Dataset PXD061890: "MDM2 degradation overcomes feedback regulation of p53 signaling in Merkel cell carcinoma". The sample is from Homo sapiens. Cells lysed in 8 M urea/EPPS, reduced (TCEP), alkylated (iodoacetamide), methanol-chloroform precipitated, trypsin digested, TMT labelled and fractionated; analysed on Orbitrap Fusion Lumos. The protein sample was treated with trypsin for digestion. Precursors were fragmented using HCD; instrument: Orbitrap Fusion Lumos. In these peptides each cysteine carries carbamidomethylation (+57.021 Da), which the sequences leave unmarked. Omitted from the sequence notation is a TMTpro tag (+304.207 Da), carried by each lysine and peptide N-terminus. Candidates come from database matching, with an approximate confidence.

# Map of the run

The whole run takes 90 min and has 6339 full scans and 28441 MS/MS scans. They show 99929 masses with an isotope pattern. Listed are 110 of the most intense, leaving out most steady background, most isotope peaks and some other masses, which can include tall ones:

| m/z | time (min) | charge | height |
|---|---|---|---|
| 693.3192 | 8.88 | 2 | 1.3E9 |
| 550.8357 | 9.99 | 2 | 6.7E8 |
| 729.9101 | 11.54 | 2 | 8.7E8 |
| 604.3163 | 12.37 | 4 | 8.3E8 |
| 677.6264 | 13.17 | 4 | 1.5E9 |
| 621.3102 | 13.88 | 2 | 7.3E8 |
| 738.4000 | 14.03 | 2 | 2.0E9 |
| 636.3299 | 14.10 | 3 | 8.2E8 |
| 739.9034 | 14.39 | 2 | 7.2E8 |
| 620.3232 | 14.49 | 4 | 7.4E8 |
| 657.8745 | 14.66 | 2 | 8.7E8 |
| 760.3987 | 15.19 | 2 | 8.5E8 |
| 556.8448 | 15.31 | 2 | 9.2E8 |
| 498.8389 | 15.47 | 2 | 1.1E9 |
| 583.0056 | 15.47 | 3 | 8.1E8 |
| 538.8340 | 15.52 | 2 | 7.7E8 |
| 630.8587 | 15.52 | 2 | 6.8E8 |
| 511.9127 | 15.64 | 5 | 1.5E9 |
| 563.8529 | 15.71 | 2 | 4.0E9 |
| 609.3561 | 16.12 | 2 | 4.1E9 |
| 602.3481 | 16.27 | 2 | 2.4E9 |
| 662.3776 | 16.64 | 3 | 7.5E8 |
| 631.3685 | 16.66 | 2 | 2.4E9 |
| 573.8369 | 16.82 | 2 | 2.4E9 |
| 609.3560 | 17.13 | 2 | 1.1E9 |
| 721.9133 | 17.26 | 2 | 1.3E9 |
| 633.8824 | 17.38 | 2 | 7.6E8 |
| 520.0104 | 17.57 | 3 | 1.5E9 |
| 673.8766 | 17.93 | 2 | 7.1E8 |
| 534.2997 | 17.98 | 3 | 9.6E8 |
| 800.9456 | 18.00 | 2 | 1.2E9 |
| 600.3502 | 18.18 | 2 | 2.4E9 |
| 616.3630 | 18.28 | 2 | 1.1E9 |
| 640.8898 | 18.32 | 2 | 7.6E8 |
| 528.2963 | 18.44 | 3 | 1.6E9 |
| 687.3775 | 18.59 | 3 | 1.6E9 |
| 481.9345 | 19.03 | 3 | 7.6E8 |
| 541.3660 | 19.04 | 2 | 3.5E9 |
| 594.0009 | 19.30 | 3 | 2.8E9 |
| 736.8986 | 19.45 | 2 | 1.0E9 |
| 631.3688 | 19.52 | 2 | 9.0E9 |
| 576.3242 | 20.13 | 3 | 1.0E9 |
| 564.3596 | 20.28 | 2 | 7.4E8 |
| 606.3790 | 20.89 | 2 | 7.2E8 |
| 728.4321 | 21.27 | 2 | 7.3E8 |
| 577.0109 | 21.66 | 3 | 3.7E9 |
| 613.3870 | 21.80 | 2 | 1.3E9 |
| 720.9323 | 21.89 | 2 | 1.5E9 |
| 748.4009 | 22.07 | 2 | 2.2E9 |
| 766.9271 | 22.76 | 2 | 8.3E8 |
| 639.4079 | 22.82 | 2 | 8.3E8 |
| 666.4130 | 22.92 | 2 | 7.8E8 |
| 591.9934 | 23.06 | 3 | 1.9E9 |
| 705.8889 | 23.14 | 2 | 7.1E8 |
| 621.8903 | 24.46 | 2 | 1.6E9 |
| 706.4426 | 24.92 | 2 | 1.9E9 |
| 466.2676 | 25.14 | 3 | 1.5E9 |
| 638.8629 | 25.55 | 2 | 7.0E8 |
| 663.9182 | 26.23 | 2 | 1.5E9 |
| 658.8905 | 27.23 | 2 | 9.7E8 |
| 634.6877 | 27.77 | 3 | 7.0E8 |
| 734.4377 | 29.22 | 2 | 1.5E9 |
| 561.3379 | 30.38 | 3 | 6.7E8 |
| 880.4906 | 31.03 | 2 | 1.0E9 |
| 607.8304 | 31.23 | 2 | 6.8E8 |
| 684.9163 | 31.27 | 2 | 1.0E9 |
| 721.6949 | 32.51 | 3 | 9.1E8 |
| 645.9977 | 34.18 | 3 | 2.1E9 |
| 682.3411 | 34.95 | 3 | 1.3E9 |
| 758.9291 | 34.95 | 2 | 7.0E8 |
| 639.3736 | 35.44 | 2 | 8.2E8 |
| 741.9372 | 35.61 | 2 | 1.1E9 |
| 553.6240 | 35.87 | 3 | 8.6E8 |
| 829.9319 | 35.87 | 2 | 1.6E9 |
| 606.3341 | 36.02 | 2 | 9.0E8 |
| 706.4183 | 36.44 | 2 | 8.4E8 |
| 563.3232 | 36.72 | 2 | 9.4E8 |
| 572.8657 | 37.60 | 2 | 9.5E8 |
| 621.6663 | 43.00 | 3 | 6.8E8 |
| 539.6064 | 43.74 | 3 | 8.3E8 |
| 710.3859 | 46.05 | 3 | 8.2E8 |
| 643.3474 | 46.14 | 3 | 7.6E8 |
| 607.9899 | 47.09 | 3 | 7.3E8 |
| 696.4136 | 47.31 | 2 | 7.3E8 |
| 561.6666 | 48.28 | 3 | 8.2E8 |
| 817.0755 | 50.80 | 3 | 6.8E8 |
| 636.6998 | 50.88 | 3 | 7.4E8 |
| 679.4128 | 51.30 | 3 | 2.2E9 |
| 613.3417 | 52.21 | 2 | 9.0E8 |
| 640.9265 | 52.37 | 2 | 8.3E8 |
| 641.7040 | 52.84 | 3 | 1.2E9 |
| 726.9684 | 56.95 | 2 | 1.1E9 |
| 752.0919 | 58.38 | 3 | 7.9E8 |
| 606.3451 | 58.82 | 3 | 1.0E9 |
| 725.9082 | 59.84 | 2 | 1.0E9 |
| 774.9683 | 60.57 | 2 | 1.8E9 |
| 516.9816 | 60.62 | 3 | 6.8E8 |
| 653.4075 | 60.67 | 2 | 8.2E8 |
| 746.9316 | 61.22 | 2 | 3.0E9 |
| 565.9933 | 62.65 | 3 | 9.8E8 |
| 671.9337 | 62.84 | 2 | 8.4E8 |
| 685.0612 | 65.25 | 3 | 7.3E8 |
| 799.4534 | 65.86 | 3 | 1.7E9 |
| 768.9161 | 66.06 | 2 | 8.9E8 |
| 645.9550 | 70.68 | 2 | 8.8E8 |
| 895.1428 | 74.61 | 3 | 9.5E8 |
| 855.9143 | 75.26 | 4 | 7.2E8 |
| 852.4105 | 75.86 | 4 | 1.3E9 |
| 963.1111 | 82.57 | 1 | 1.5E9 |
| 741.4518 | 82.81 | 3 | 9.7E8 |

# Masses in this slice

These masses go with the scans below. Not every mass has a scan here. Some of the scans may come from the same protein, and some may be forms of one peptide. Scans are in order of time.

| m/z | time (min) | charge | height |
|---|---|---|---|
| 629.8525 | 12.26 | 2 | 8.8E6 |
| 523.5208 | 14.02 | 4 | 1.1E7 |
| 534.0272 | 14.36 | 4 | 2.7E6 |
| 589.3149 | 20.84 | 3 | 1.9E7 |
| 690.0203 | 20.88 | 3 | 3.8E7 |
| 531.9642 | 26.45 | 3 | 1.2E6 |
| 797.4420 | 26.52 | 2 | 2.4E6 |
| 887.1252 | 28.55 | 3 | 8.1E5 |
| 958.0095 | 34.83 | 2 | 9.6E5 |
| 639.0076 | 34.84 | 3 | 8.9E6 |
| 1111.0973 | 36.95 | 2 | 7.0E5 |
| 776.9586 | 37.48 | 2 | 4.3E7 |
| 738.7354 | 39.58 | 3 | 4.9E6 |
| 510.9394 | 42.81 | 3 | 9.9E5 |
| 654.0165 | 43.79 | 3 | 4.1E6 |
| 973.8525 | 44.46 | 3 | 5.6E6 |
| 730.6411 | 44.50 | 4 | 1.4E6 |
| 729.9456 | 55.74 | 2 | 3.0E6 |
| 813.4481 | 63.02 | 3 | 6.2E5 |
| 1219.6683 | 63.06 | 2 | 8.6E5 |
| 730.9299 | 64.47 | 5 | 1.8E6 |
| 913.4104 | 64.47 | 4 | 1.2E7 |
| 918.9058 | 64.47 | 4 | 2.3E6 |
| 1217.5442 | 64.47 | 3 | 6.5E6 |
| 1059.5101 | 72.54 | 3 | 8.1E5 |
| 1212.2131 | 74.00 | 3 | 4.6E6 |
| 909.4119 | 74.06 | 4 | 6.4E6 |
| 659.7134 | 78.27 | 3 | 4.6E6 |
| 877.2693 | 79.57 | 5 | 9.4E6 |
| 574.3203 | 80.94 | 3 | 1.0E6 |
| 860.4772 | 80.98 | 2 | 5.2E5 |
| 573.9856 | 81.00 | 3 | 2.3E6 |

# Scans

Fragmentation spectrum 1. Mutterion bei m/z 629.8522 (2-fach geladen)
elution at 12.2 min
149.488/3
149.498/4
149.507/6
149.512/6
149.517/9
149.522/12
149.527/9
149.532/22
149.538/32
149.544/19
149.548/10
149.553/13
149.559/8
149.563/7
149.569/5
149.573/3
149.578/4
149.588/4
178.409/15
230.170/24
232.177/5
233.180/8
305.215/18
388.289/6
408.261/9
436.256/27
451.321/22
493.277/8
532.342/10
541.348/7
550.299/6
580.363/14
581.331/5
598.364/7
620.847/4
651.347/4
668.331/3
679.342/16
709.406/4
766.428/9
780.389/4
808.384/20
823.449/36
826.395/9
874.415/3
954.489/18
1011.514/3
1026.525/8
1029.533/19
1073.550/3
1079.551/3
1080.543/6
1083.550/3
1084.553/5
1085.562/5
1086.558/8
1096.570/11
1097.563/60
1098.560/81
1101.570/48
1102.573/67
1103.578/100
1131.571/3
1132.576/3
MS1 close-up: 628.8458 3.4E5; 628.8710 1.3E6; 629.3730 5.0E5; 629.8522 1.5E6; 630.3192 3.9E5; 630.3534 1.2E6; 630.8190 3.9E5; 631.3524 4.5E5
Explained peaks: none
Putative peptide: unassigned

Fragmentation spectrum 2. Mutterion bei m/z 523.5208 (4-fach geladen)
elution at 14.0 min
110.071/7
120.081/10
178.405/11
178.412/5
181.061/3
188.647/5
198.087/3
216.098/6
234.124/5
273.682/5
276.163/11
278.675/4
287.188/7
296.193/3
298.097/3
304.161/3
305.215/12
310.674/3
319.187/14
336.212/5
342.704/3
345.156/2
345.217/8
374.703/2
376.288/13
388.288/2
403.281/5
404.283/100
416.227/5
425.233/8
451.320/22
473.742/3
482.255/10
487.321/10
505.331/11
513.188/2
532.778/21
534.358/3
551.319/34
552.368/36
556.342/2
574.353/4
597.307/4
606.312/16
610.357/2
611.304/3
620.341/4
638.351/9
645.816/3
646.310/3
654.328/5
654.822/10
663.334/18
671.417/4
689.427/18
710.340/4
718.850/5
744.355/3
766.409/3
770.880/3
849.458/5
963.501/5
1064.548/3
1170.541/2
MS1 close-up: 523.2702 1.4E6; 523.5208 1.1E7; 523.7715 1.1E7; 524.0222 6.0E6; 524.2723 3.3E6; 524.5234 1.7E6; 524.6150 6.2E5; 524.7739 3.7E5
Explained peaks: y1 451.320 | y2 552.368 | y3 689.427 | y3++ 345.217 | y4 849.458 | y4++ 425.233 | y5 963.501 | y5++ 482.255 | y6 1064.548 | y6++ 532.778 | y7++ 606.312 | y8++ 663.334 | y10++ 770.880 | b1 404.283 | b2 551.319 | b3 638.351 | b4 766.409 | y2-H2O 534.358 | y3-H2O 671.417 | y3-H2O++ 336.212 | y4-H2O++ 416.227 | y5-NH3++ 473.742 | y7-H2O++ 597.307 | y8-H2O++ 654.328 | y8-NH3++ 654.822 | y9-NH3++ 718.850 | b2-CH4SO 487.321 | b3-CH4SO 574.353 | b3-H2O 620.341 | a1 376.288 | a3 610.357 | int SQ-H2O 198.087 | int SQ 216.098 | int CH 298.097 | int TNCH 513.188 | H immonium 110.071 | F immonium 120.081 | whole tag 305.215
Putative peptide: VM[Oxidation]SQNFTNCHTK, probability 99%
From: Ras GTPase-activating protein-binding protein 1 (G3BP1, Q13283)

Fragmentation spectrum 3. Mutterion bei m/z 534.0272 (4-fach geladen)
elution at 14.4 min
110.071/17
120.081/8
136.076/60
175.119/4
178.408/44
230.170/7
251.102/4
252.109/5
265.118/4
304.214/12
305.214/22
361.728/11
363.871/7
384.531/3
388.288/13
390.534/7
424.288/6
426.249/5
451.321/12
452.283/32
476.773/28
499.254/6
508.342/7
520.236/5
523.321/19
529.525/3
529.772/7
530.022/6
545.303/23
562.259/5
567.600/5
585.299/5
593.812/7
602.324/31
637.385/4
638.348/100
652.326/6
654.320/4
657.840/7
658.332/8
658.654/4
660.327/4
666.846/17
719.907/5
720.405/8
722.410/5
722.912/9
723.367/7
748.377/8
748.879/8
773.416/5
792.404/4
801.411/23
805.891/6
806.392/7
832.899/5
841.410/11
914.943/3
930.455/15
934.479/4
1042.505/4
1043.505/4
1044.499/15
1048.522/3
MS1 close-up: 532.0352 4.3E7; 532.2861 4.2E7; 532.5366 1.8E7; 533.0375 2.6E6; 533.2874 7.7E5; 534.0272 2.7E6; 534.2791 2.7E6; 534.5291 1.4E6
Explained peaks: y1 451.321 | y2++ 304.214 | y3++ 361.728 | y4++ 426.249 | y5++ 476.773 | y6++ 545.303 | y6+++ 363.871 | y7++ 602.324 | y8++ 666.846 | y9++ 748.377 | y9+++ 499.254 | y10++ 805.891 | y11++ 841.410 | b1 452.283 | b2 523.321 | b3 638.348 | b4 801.411 | b5 930.455 | b6 1044.499 | y7-NH3++ 593.812 | y8-H2O++ 657.840 | y8-NH3++ 658.332 | a1 424.288 | a4 773.416 | prec-H2O++++ 529.525 | prec-NH3++++ 529.772 | int NH 252.109 | H immonium 110.071 | F immonium 120.081 | Y immonium 136.076 | whole tag 305.214 | prec-NH3++++ 13C 530.022 | y9++ 13C 748.879 | y10++ 13C 806.392
Putative peptide: FADYENHTEDRK, probability 99%
From: ATPase family AAA domain-containing protein 2B (ATAD2B, Q9ULI0)

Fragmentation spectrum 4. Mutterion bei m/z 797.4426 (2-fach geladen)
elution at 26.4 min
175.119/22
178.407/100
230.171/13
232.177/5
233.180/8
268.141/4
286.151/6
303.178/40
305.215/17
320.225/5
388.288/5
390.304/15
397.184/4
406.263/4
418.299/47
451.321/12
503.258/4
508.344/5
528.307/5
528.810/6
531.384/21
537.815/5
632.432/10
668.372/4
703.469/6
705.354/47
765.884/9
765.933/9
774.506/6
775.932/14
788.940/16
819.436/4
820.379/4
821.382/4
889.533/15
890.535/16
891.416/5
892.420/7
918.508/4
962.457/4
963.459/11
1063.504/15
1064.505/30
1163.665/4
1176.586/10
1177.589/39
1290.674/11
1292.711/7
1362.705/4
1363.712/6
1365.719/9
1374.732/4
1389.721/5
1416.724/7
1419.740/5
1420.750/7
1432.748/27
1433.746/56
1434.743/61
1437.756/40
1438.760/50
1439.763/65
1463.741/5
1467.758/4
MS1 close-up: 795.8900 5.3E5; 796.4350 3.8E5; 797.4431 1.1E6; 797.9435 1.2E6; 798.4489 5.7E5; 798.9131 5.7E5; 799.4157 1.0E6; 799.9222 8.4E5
Explained peaks: y1 175.119 | y2 303.178 | y4 503.258 | y6 705.354 | y7 820.379 | y8 891.416 | y9 962.457 | y10 1063.504 | y11 1176.586 | b1 418.299 | b2 531.384 | b3 632.432 | b4 703.469 | b5 774.506 | b6 889.533 | y2-NH3 286.151 | a1 390.304 | whole tag 305.215 | b6 13C 890.535
Putative peptide: LITAADTTAEQR, probability 99%
From: DNA methyltransferase 1-associated protein 1 (DMAP1, Q9NPF5)

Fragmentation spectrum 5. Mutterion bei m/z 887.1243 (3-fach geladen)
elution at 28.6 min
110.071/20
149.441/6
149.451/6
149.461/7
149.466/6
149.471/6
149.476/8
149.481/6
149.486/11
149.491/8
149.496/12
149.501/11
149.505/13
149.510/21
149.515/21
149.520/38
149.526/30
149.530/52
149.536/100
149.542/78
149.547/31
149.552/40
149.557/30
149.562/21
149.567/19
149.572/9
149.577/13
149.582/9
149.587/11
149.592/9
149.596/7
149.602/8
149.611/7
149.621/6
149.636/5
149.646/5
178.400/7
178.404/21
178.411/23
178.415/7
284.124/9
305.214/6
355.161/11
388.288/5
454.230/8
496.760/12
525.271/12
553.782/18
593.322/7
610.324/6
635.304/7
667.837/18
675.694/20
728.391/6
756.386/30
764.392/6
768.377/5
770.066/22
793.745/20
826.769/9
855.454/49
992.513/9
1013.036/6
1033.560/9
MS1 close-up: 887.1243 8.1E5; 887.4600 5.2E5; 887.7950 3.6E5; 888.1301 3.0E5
Explained peaks: y6 635.304 | b3 593.322 | b4 756.386 | b5 855.454 | b6 992.513 | b6++ 496.760 | b7++ 525.271 | b8++ 553.782 | b9++ 610.324 | b10++ 667.837 | b12++ 768.377 | b14++ 1013.036 | a4 728.391 | H immonium 110.071 | whole tag 305.214
Putative peptide: NSSYVHGGLDSNGKPADAVY, probability 99%
From: Ras GTPase-activating protein-binding protein 1 (G3BP1, Q13283)

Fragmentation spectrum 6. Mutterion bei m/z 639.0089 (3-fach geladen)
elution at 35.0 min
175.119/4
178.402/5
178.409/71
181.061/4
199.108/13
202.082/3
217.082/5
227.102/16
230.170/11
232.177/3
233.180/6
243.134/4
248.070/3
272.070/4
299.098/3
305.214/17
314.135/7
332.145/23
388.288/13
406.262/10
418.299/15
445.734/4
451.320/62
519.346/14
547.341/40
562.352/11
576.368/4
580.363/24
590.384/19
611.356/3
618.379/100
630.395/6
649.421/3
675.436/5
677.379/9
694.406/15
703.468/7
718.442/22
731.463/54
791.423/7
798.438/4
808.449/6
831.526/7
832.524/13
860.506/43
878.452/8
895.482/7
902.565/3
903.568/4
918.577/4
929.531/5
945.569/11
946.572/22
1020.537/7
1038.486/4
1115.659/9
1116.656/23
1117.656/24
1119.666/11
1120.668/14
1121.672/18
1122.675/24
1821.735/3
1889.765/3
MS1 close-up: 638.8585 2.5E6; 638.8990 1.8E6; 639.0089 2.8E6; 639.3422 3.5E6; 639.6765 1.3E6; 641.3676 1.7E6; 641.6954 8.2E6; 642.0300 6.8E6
Explained peaks: y1 451.320 | y2 580.363 | y3 694.406 | y4 808.449 | y5 895.482 | b1 418.299 | b2 547.341 | b3 618.379 | b4 731.463 | b5 860.506 | b6 1020.537 | y2-H2O 562.352 | y3-NH3 677.379 | y4-NH3 791.423 | y5-NH3 878.452 | y6-NH3 1038.486 | a2 519.346 | a3 590.384 | a4 703.468 | int SN 202.082 | int LE 243.134 | int CS 248.070 | whole tag 305.214
Putative peptide: LEALECSNNEK, probability 99%
From: ATPase family AAA domain-containing protein 2B (ATAD2B, Q9ULI0)

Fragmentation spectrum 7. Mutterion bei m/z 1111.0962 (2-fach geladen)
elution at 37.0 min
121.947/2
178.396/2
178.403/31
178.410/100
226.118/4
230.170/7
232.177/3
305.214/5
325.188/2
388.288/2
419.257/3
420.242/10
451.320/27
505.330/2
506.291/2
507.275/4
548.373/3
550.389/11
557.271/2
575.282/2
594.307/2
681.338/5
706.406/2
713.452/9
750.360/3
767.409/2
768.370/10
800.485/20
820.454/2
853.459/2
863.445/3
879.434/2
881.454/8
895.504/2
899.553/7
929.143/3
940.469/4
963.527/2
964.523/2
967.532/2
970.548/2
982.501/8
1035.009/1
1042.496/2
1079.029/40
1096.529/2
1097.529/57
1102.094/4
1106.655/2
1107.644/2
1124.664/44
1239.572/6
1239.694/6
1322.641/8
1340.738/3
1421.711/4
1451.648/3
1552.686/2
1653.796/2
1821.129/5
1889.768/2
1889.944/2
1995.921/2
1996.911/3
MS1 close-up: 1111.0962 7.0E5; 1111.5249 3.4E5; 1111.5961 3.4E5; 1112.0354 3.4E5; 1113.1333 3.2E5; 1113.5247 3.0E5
Explained peaks: y1 451.320 | y2 550.389 | y3 713.452 | y4 800.485 | y5 899.553 | y7 1124.664 | y8 1239.694 | y9 1340.738 | b1 420.242 | b2 507.275 | b3 594.307 | b4 681.338 | b5 768.370 | b6 881.454 | b7 982.501 | b8 1097.529 | b10 1322.641 | b11 1421.711 | y7-H2O 1106.655 | y7-NH3 1107.644 | b5-H2O 750.360 | b6-H2O 863.445 | b13-H2O 1653.796 | a6 853.459 | prec-H2O++ 1102.094 | int PQ 226.118 | int PQV 325.188 | int PQVSY 575.282 | whole tag 305.214
Putative peptide: DSSSSLTDPQVSYVK, probability 99%
From: FERM, ARHGEF and pleckstrin domain-containing protein 2 (FARP2, O94887)

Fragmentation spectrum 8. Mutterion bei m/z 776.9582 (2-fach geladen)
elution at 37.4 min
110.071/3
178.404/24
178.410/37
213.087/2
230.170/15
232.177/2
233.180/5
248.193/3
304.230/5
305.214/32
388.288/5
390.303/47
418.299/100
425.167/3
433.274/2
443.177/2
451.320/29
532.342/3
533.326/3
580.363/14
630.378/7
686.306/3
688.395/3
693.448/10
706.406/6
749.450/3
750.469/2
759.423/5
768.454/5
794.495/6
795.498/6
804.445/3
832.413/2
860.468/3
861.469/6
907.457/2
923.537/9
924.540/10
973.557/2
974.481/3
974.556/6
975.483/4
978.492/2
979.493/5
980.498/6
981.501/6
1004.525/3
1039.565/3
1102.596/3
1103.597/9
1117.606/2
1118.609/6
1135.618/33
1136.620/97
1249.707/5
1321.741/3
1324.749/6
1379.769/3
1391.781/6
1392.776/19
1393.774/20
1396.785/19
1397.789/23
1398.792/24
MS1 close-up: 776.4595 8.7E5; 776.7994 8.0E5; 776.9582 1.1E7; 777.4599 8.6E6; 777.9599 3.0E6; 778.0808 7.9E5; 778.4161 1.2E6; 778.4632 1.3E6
Explained peaks: y1 451.320 | y2 580.363 | y3 693.448 | y4 794.495 | y5 923.537 | y7 1135.618 | b1 418.299 | b3 630.378 | b4 759.423 | b5 860.468 | b6 973.557 | b7 1102.596 | y7-H2O 1117.606 | a1 390.303 | int PDET 443.177 | whole tag 305.214 | y5 13C 924.540
Putative peptide: IPDETLEK, probability 99%
From: Complex I assembly factor ACAD9, mitochondrial (ACAD9, Q9H845)

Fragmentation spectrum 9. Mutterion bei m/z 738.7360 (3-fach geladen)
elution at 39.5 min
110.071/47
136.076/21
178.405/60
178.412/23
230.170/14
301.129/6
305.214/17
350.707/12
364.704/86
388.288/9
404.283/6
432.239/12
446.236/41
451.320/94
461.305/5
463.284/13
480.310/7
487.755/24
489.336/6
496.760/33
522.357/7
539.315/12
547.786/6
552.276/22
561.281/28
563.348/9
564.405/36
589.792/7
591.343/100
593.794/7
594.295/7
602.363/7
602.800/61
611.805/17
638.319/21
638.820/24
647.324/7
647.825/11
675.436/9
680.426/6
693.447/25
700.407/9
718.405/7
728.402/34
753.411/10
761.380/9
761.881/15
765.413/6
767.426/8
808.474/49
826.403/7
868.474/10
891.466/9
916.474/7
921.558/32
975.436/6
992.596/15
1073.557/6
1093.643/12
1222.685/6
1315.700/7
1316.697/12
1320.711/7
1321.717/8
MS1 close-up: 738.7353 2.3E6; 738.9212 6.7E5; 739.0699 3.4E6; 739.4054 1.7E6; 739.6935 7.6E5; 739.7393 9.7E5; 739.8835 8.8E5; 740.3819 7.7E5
Explained peaks: y1 451.320 | y2 564.405 | y3 693.447 | y4 808.474 | y5 921.558 | y6 992.596 | y7 1093.643 | y8 1222.685 | b2 463.284 | b3 591.343 | b4 728.402 | b4++ 364.704 | b5 891.466 | b5++ 446.236 | b6++ 496.760 | b7++ 561.281 | b8++ 611.805 | b9++ 647.324 | b11++ 761.380 | y3-H2O 675.436 | b6-H2O++ 487.755 | b7-H2O++ 552.276 | b8-H2O++ 602.800 | b9-H2O++ 638.319 | a3 563.348 | a4 700.407 | int HY 301.129 | H immonium 110.071 | Y immonium 136.076 | whole tag 305.214 | b9-H2O++ 13C 638.820 | b11++ 13C 761.881
Putative peptide: SAQHYTETALDEIK, probability 99%
From: SRSF protein kinase 2 (SRPK2, P78362)

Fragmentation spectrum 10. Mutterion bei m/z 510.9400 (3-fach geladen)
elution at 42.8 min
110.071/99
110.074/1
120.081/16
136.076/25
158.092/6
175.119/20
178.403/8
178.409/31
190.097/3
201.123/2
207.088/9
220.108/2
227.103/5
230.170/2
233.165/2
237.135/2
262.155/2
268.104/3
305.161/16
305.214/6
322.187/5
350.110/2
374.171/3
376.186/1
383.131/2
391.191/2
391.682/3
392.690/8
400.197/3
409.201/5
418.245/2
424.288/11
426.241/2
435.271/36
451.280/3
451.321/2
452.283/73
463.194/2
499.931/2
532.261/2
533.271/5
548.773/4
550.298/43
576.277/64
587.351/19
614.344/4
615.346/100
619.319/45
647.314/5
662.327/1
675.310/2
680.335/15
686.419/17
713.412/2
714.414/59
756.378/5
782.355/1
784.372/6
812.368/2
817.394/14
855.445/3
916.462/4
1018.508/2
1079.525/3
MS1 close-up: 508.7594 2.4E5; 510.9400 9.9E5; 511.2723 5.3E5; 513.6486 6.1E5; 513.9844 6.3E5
Explained peaks: none
Putative peptide: no confident match

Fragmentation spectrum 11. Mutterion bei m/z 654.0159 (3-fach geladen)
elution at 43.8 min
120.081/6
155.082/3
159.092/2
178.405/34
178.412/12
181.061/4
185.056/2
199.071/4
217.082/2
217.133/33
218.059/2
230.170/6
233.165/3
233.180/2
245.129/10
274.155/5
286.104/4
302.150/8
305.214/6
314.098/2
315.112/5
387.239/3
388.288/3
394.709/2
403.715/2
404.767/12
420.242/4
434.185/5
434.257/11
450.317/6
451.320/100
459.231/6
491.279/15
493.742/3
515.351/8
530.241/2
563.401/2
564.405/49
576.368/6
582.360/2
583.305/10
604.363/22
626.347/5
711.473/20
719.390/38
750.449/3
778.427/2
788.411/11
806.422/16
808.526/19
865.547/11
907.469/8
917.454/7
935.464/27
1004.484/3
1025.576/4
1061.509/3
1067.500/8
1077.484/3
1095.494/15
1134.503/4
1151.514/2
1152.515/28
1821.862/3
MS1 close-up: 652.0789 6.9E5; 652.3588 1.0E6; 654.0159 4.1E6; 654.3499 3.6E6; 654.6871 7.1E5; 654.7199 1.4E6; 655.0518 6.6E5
Explained peaks: y1 451.320 | y2 564.405 | y3 711.473 | y4 808.526 | y4++ 404.767 | y5 865.547 | y6 1025.576 | b1 434.257 | b2 491.279 | b3 604.363 | b4 719.390 | b5 806.422 | b6 935.464 | b7 1095.494 | b8 1152.515 | b5-H2O 788.411 | b6-H2O 917.454 | b7-H2O 1077.484 | b8-H2O 1134.503 | a3 576.368 | a5 778.427 | a6 907.469 | a7 1067.500 | int GP 155.082 | int SE-H2O 199.071 | int SE 217.082 | int PF-CO 217.133 | int CG 218.059 | int PF 245.129 | int GPF 302.150 | int CGP 315.112 | F immonium 120.081 | whole tag 305.214
Putative peptide: EGIDSECGPFIK, probability 99%
From: Tyrosine-protein kinase JAK1 (JAK1, P23458)

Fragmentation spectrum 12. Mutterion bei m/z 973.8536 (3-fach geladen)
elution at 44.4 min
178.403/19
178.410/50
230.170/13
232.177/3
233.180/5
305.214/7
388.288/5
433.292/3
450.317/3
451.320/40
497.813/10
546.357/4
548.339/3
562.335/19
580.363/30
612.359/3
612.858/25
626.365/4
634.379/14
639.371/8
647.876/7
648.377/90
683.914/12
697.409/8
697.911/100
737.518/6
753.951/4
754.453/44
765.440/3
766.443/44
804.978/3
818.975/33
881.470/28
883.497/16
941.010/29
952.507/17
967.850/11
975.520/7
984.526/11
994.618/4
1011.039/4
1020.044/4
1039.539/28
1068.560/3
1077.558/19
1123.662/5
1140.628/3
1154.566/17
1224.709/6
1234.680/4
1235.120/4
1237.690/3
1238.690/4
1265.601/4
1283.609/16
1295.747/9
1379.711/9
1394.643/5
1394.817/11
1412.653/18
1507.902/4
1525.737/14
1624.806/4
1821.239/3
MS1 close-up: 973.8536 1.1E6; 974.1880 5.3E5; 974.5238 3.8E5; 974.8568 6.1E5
Explained peaks: y1 451.320 | y2 580.363 | y3 766.443 | y4 881.470 | y5 952.507 | y6 1039.539 | y7 1154.566 | y8 1283.609 | y9 1412.653 | y10 1525.737 | y11 1624.806 | b1 737.518 | b2++ 433.292 | b3 994.618 | b3++ 497.813 | b4 1123.662 | b4++ 562.335 | b5 1224.709 | b5++ 612.858 | b6 1295.747 | b6++ 648.377 | b7 1394.817 | b7++ 697.911 | b8 1507.902 | b8++ 754.453 | b9++ 818.975 | b10++ 883.497 | b11++ 941.010 | b12++ 984.526 | b13++ 1020.044 | b14++ 1077.558 | b16++ 1235.120 | y8-H2O 1265.601 | y9-H2O 1394.643 | b6-H2O++ 639.371 | b12-H2O++ 975.520 | b13-H2O++ 1011.039 | b14-H2O++ 1068.560 | prec-H2O+++ 967.850 | whole tag 305.214
Putative peptide: KQEETAVLEEDSADWEK, probability 99%
From: Synapse-associated protein 1 (SYAP1, Q96A49)

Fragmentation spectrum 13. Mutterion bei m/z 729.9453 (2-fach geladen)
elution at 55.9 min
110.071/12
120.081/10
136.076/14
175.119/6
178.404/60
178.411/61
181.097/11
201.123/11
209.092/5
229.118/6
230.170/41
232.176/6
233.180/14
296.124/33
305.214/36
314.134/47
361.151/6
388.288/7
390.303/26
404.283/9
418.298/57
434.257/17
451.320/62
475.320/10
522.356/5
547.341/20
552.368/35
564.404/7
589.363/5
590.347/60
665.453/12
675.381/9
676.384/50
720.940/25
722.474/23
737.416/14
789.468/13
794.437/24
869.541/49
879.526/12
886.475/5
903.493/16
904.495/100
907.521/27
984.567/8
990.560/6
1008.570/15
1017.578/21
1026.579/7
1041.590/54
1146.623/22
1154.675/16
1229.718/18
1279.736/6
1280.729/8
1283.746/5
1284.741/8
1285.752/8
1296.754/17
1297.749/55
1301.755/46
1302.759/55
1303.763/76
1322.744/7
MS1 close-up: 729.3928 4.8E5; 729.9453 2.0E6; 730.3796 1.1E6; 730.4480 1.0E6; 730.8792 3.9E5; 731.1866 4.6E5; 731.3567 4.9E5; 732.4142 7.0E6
Explained peaks: y1 451.320 | y2 552.368 | y3 665.453 | y4 722.474 | y5 869.541 | y6 984.567 | y7 1041.590 | b1 418.298 | b2 475.320 | b3 590.347 | b4 737.416 | b5 794.437 | b6 907.521 | b7 1008.570 | b7-H2O 990.560 | a1 390.303 | a6 879.526 | prec-H2O++ 720.940 | F immonium 120.081 | whole tag 305.214
Putative peptide: IGDFGLTK, probability 99%
From: Tyrosine-protein kinase JAK1 (JAK1, P23458) (or a close relative)

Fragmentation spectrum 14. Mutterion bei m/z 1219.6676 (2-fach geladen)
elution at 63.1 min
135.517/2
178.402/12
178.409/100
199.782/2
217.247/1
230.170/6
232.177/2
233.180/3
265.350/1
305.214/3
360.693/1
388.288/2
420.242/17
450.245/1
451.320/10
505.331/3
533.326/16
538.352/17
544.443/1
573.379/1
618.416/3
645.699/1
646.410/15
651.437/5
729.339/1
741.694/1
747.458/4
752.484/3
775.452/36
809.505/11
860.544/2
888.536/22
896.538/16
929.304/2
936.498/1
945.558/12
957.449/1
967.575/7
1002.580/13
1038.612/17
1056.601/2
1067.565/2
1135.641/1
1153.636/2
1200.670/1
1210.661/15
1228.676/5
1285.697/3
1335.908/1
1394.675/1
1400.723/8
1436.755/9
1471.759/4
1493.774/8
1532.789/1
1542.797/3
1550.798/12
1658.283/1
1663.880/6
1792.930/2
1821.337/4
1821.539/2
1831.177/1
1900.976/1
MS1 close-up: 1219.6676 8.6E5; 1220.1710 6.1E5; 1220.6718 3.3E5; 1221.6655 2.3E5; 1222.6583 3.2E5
Explained peaks: y1 451.320 | y2 538.352 | y3 651.437 | y4 752.484 | y5 809.505 | y6 896.538 | y7 967.575 | y8 1038.612 | y9 1153.636 | y10 1210.661 | y12 1436.755 | y13 1493.774 | y14 1550.798 | y15 1663.880 | y16 1792.930 | b1 420.242 | b2 533.326 | b3 646.410 | b4 775.452 | b5 888.536 | b6 945.558 | b7 1002.580 | b9 1228.676 | b10 1285.697 | b11 1400.723 | b12 1471.759 | b13 1542.797 | b17 1900.976 | y14-H2O 1532.789 | a2 505.331 | a3 618.416 | a4 747.458 | a5 860.544 | whole tag 305.214
Putative peptide: DILELGGPEGDAASGTISK, probability 99%
From: DNA methyltransferase 1-associated protein 1 (DMAP1, Q9NPF5)

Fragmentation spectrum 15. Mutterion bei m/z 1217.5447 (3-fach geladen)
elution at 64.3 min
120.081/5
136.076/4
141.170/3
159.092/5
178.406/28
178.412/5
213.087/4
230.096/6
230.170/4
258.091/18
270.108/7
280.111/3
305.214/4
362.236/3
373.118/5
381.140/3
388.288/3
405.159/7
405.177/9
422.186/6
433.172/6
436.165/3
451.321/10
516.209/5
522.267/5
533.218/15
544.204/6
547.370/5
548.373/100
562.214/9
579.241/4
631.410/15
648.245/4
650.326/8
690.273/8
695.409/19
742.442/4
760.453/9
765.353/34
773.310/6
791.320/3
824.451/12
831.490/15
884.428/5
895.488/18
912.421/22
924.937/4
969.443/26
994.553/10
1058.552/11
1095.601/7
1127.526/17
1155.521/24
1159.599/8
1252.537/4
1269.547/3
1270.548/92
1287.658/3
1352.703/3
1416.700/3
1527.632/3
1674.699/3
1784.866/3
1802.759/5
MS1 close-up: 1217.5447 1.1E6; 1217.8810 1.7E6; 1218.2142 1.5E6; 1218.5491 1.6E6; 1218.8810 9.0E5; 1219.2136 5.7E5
Explained peaks: y1 451.321 | y2 548.373 | y3 695.409 | y4 824.451 | y5 895.488 | y6 1058.552 | y7 1159.599 | y8 1287.658 | y9 1416.700 | y13++ 924.937 | b1 362.236 | b2 522.267 | b3 650.326 | b4 765.353 | b5 912.421 | b6 969.443 | b7 1155.521 | b8 1270.548 | b10 1527.632 | b11 1674.699 | b12 1802.759 | y3-CH4SO 631.410 | y4-CH4SO 760.453 | y5-CH4SO 831.490 | y6-CH4SO 994.553 | y7-CH4SO 1095.601 | y9-CH4SO 1352.703 | y13-CH4SO 1784.866 | b8-H2O 1252.537 | a5 884.428 | a7 1127.526 | int DP 213.087 | int PC-CO 230.096 | int PC 258.091 | int PDG 270.108 | int DPC 373.118 | int PCF 405.159 | int PDGY 433.172 | int CFQ 436.165 | int PCFQ 533.218 | int PDGYE 562.214 | int PDGYEQ 690.273 | F immonium 120.081 | Y immonium 136.076 | W immonium 159.092 | whole tag 305.214
Putative peptide: GCQDFGWDPCFQPDGYEQTYAEM[Oxidation]PK, probability 99%
From: Inosine triphosphate pyrophosphatase (ITPA, Q9BY32)

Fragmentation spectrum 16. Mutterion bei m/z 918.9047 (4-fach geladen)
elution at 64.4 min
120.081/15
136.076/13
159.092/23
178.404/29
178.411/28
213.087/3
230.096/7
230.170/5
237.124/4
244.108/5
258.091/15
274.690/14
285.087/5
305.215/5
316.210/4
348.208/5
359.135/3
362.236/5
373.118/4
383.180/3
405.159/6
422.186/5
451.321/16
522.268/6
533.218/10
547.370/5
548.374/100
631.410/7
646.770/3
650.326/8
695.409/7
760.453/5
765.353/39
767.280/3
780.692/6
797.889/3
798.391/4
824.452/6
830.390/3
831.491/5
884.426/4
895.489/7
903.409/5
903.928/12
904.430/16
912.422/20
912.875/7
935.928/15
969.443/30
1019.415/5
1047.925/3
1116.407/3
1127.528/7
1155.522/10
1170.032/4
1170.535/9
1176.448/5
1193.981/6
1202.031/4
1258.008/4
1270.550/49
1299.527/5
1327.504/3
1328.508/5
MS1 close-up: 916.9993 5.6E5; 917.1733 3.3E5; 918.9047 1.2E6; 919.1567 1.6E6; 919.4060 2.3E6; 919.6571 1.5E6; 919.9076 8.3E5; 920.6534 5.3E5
Explained peaks: y1 451.321 | y2 548.374 | y2++ 274.690 | y17++ 1202.031 | b1 362.236 | b2 522.268 | b3 650.326 | b4 765.353 | b5 912.422 | b6 969.443 | b7 1155.522 | b8 1270.550 | a5 884.426 | a7 1127.528 | int DP 213.087 | int PC-CO 230.096 | int GW 244.108 | int PC 258.091 | int GWD 359.135 | int DPC 373.118 | int PCF 405.159 | int PCFQ 533.218 | F immonium 120.081 | Y immonium 136.076 | W immonium 159.092 | whole tag 305.215
Putative peptide: GCQDFGWDPCFQPDGYEQTYAEMPK plus a potassium ion in place of a proton (+37.956 Da), site not determined, probability 40%
From: Inosine triphosphate pyrophosphatase (ITPA, Q9BY32), if the peptide is right

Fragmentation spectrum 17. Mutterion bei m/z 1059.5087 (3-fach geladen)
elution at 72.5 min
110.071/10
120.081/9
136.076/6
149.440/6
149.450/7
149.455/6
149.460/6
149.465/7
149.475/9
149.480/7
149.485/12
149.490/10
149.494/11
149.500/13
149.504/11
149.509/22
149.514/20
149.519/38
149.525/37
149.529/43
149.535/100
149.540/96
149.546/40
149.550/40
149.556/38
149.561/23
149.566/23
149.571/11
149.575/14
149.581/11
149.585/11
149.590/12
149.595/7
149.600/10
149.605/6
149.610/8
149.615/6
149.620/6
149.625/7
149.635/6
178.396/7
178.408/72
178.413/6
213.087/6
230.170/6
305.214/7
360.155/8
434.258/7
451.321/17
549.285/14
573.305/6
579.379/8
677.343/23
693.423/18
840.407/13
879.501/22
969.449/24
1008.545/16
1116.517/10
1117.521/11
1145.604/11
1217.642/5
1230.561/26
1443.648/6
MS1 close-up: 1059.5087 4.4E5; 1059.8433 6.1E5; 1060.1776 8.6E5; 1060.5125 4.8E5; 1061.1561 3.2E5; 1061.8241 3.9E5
Explained peaks: y1 451.321 | y2 579.379 | y3 693.423 | y4 879.501 | y5 1008.545 | y6 1145.604 | y6++ 573.305 | b1 434.258 | b2 549.285 | b4 677.343 | b5 840.407 | b6 969.449 | b7 1116.517 | b8 1230.561 | int PDF 360.155 | H immonium 110.071 | F immonium 120.081 | Y immonium 136.076 | whole tag 305.214 | b7 13C 1117.521
Putative peptide: EDGAYEFNPDFLEEAHEWNQK, probability 99%
From: NEDD4-binding protein 2-like 1 (N4BP2L1, Q5TBK1)

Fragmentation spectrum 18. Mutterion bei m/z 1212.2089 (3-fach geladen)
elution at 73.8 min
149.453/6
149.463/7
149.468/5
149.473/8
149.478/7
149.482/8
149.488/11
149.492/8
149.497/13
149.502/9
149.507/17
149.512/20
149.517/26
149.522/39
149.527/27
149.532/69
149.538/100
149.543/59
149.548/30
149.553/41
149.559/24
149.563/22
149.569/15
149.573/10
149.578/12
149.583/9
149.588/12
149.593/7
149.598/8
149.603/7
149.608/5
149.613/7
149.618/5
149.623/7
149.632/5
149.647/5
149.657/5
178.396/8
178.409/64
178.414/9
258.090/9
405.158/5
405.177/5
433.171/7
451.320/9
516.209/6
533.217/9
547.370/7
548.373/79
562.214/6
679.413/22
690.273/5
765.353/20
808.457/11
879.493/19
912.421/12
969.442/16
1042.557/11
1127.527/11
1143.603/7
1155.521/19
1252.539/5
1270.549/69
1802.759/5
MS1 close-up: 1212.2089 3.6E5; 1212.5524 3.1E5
Against scan 15, this peptide measures about 16.01 Da lighter. Recurring here: scan 15's b4, b5, b6, b7, b8, b12, y1 and y2. Moved by the same mass: that scan's y3 to 679.413, y4 to 808.457, y5 to 879.493, y6 to 1042.557, y7 to 1143.603.
Explained peaks: y1 451.320 | y2 548.373 | y3 679.413 | y4 808.457 | y5 879.493 | y6 1042.557 | y7 1143.603 | b4 765.353 | b5 912.421 | b6 969.442 | b7 1155.521 | b8 1270.549 | b12 1802.759 | b8-H2O 1252.539 | a7 1127.527 | int PCF 405.158 | int PDGY 433.171 | int PCFQ 533.217 | int PDGYE 562.214 | int PDGYEQ 690.273
Putative peptide: GCQDFGWDPCFQPDGYEQTYAEMPK, probability 99%
From: Inosine triphosphate pyrophosphatase (ITPA, Q9BY32)

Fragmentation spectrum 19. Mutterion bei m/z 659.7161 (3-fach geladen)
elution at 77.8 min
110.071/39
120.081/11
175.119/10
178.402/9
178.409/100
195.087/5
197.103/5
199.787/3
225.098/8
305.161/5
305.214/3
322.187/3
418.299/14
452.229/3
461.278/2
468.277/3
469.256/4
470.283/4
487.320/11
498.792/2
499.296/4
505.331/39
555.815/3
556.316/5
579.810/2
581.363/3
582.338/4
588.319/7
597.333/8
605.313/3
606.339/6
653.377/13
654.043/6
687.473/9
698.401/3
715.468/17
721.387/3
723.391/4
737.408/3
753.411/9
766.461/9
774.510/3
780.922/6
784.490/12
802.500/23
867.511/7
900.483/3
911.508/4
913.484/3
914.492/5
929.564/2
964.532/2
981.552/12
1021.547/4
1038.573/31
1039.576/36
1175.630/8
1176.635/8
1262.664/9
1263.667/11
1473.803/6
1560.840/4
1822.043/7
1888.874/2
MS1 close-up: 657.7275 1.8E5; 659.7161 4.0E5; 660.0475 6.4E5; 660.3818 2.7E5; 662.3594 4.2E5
Explained peaks: y1 175.119 | y2 322.187 | y3 469.256 | y4 582.338 | y5 653.377 | y6 766.461 | y7 867.511 | y8 981.552 | y9 1038.573 | y10 1175.630 | y10++ 588.319 | y11 1262.664 | b1 418.299 | b2 505.331 | b4 715.468 | b5 802.500 | b6++ 470.283 | b7++ 498.792 | b8++ 555.815 | b9++ 606.339 | b11++ 698.401 | y2-NH3 305.161 | y3-NH3 452.229 | y8-NH3 964.532 | y9-NH3 1021.547 | y10-NH3++ 579.810 | b2-H2O 487.320 | b5-H2O 784.490 | b6-H2O++ 461.278 | b9-H2O++ 597.333 | a4 687.473 | a5 774.510 | prec-NH3+++ 654.043 | int HG 195.087 | int SH-CO 197.103 | int SH 225.098 | H immonium 110.071 | F immonium 120.081 | whole tag 305.214 | y9 13C 1039.576 | y10 13C 1176.635 | y11 13C 1263.667
Putative peptide: LSPISHGNTIALFFR, probability 99%
From: Ribosome quality control complex subunit TCF25 (TCF25, Q9BQ70)

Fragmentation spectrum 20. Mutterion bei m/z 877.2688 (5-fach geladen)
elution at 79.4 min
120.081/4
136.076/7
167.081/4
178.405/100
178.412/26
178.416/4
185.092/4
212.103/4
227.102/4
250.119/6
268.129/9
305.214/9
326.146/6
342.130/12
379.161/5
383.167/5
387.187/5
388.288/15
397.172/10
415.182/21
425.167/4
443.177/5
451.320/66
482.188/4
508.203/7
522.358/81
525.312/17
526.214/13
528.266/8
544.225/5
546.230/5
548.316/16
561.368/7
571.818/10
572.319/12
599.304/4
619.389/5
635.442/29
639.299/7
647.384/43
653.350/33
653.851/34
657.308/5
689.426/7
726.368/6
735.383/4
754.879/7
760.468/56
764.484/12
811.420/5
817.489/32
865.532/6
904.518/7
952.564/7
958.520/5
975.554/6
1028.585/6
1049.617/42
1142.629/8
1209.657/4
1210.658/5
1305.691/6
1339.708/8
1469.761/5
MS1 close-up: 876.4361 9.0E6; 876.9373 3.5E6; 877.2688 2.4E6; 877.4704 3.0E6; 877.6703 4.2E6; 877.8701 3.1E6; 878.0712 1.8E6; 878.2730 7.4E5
Explained peaks: y1 451.320 | y2 522.358 | y3 635.442 | y4 764.484 | y5 865.532 | y6 952.564 | y7 1049.617 | y7++ 525.312 | b2 548.316 | b3 647.384 | b4 760.468 | b5 817.489 | b7 1028.585 | b8 1142.629 | b9 1305.691 | a3 619.389 | int PS-H2O 167.081 | int PS 185.092 | int PN 212.103 | int PE 227.102 | int PNN 326.146 | int PED 342.130 | int GPNN 383.167 | int PSTE 415.182 | int PEDT 443.177 | int PSTEL 528.266 | int PEDTT 544.225 | int QK 561.368 | int PSTELA 599.304 | int PEDTTI 657.308 | int QQK 689.426 | F immonium 120.081 | Y immonium 136.076 | whole tag 305.214
Putative peptide: GWVLGPNNYYSFASQQQKPEDTTIPSTELAK, probability 90%
From: 26S proteasome non-ATPase regulatory subunit 8 (PSMD8, P48556)

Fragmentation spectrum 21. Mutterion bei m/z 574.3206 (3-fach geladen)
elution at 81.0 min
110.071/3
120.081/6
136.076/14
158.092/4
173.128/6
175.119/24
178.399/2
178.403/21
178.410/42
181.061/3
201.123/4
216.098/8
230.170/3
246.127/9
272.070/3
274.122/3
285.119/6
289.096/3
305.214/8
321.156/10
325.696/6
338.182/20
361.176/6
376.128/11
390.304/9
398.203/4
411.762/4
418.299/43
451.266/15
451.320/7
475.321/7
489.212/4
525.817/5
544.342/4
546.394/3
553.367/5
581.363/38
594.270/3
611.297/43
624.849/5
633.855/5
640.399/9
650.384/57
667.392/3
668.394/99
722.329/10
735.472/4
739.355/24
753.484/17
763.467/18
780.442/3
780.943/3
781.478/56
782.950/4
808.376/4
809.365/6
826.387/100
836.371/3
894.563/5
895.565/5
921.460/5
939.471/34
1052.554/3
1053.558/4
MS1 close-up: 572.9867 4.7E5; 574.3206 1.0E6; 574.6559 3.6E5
Explained peaks: y1 175.119 | y2 338.182 | y3 451.266 | y4 611.297 | y5 739.355 | y6 826.387 | y7 939.471 | y8 1052.554 | b1 418.299 | b2 581.363 | b3 668.394 | b4 781.478 | b5 894.563 | y1-NH3 158.092 | y2-NH3 321.156 | y4-NH3 594.270 | y5-NH3 722.329 | y6-H2O 808.376 | y6-NH3 809.365 | y7-H2O 921.460 | b3-H2O 650.384 | b4-H2O 763.467 | a1 390.304 | a2 553.367 | a3 640.399 | a4 753.484 | int SL-CO 173.128 | int SL 201.123 | int SQ 216.098 | int CI-CO 246.127 | int CI 274.122 | int QC 289.096 | int SQC 376.128 | int LSQC 489.212 | Y immonium 136.076 | whole tag 305.214 | b5 13C 895.565 | y8 13C 1053.558
Putative peptide: LYSLLSQCIYR with an M+1 precursor, probability 99%
From: ATPase family AAA domain-containing protein 2B (ATAD2B, Q9ULI0)

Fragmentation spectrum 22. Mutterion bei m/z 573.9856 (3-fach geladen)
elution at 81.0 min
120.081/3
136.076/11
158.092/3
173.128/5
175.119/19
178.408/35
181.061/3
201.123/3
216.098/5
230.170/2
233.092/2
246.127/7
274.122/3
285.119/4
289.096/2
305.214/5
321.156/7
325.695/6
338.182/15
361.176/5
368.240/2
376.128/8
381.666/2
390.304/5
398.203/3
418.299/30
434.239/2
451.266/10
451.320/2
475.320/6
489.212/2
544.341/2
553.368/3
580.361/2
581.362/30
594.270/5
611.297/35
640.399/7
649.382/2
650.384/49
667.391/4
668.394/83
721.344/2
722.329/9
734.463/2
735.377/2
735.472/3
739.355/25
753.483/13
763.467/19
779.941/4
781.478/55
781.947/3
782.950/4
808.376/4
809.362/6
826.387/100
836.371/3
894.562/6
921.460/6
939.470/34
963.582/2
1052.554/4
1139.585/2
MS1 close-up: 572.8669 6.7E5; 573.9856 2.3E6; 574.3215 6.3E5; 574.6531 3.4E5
Explained peaks: y1 175.119 | y2 338.182 | y3 451.266 | y4 611.297 | y5 739.355 | y6 826.387 | y7 939.470 | y8 1052.554 | y9 1139.585 | b1 418.299 | b2 581.362 | b3 668.394 | b4 781.478 | b5 894.562 | y1-NH3 158.092 | y2-NH3 321.156 | y3-NH3 434.239 | y4-NH3 594.270 | y5-NH3 722.329 | y6-H2O 808.376 | y6-NH3 809.362 | y7-H2O 921.460 | b3-H2O 650.384 | b4-H2O 763.467 | b6-H2O 963.582 | a1 390.304 | a2 553.368 | a3 640.399 | a4 753.483 | int SL-CO 173.128 | int SL 201.123 | int SQ 216.098 | int CI-CO 246.127 | int CI 274.122 | int QC 289.096 | int SQC 376.128 | int LSQC 489.212 | Y immonium 136.076 | whole tag 305.214
Putative peptide: LYSLLSQCIYR, probability 99%
From: ATPase family AAA domain-containing protein 2B (ATAD2B, Q9ULI0)

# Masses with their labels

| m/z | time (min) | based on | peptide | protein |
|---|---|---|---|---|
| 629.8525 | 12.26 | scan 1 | unlabelled | - |
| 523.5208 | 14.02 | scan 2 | VM[Oxidation]SQNFTNCHTK | G3BP1 |
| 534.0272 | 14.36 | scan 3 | FADYENHTEDRK | ATAD2B |
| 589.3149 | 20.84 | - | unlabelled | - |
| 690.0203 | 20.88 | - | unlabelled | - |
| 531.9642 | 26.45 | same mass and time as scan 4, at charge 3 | LITAADTTAEQR | DMAP1 |
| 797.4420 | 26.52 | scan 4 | LITAADTTAEQR | DMAP1 |
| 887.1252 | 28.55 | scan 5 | NSSYVHGGLDSNGKPADAVY | G3BP1 |
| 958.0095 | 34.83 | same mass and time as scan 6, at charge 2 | LEALECSNNEK | ATAD2B |
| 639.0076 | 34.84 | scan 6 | LEALECSNNEK | ATAD2B |
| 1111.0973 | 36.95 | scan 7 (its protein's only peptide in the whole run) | DSSSSLTDPQVSYVK | FARP2 (rests on one peptide) |
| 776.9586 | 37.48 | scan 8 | IPDETLEK | ACAD9 |
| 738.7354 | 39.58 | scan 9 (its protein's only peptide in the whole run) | SAQHYTETALDEIK | SRPK2 (rests on one peptide) |
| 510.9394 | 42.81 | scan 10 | unlabelled | - |
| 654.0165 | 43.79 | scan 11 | EGIDSECGPFIK | JAK1 |
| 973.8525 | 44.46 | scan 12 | KQEETAVLEEDSADWEK | SYAP1 |
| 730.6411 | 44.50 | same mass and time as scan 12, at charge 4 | KQEETAVLEEDSADWEK | SYAP1 |
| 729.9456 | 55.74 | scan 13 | IGDFGLTK | JAK1 (or a close relative) |
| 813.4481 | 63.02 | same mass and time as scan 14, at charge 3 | DILELGGPEGDAASGTISK | DMAP1 |
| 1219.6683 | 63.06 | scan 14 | DILELGGPEGDAASGTISK | DMAP1 |
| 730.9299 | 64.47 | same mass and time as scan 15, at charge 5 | GCQDFGWDPCFQPDGYEQTYAEM[Oxidation]PK | ITPA |
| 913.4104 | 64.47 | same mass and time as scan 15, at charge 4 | GCQDFGWDPCFQPDGYEQTYAEM[Oxidation]PK | ITPA |
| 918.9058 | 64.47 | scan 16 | GCQDFGWDPCFQPDGYEQTYAEMPK + a potassium ion in place of a proton (+37.956 Da) (site open) (only a guess) | ITPA, if the peptide is right |
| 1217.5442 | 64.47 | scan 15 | GCQDFGWDPCFQPDGYEQTYAEM[Oxidation]PK | ITPA |
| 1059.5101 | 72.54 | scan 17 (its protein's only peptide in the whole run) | EDGAYEFNPDFLEEAHEWNQK | N4BP2L1 (rests on one peptide) |
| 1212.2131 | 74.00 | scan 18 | GCQDFGWDPCFQPDGYEQTYAEMPK | ITPA |
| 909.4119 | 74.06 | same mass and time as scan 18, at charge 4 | GCQDFGWDPCFQPDGYEQTYAEMPK | ITPA |
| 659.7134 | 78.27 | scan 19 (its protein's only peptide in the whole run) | LSPISHGNTIALFFR | TCF25 (rests on one peptide) |
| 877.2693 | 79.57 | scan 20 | GWVLGPNNYYSFASQQQKPEDTTIPSTELAK | PSMD8 |
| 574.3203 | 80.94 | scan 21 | LYSLLSQCIYR with an M+1 precursor | ATAD2B |
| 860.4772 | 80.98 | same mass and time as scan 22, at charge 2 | LYSLLSQCIYR | ATAD2B |
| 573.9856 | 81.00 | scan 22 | LYSLLSQCIYR | ATAD2B |

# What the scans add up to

- Scans 2 and 5: 2 peptides of Ras GTPase-activating protein-binding protein 1 (G3BP1, Q13283). These scans cover residues 37-56 and 65-76 of its 466 residues.
- Scans 3, 6, 21 and 22: 3 peptides of ATPase family AAA domain-containing protein 2B (ATAD2B, Q9ULI0). These scans cover residues 1166-1177, 1332-1342 and 1423-1433 of its 1458 residues.
- Scans 4 and 14: 2 peptides of DNA methyltransferase 1-associated protein 1 (DMAP1, Q9NPF5). These scans cover residues 9-27 and 271-282 of its 467 residues.
- Scans 11 and 13: 2 peptides of Tyrosine-protein kinase JAK1 (JAK1, P23458). These scans cover residues 725-736 and 1019-1026 of its 1154 residues. 1 of the peptides could also come from a close relative.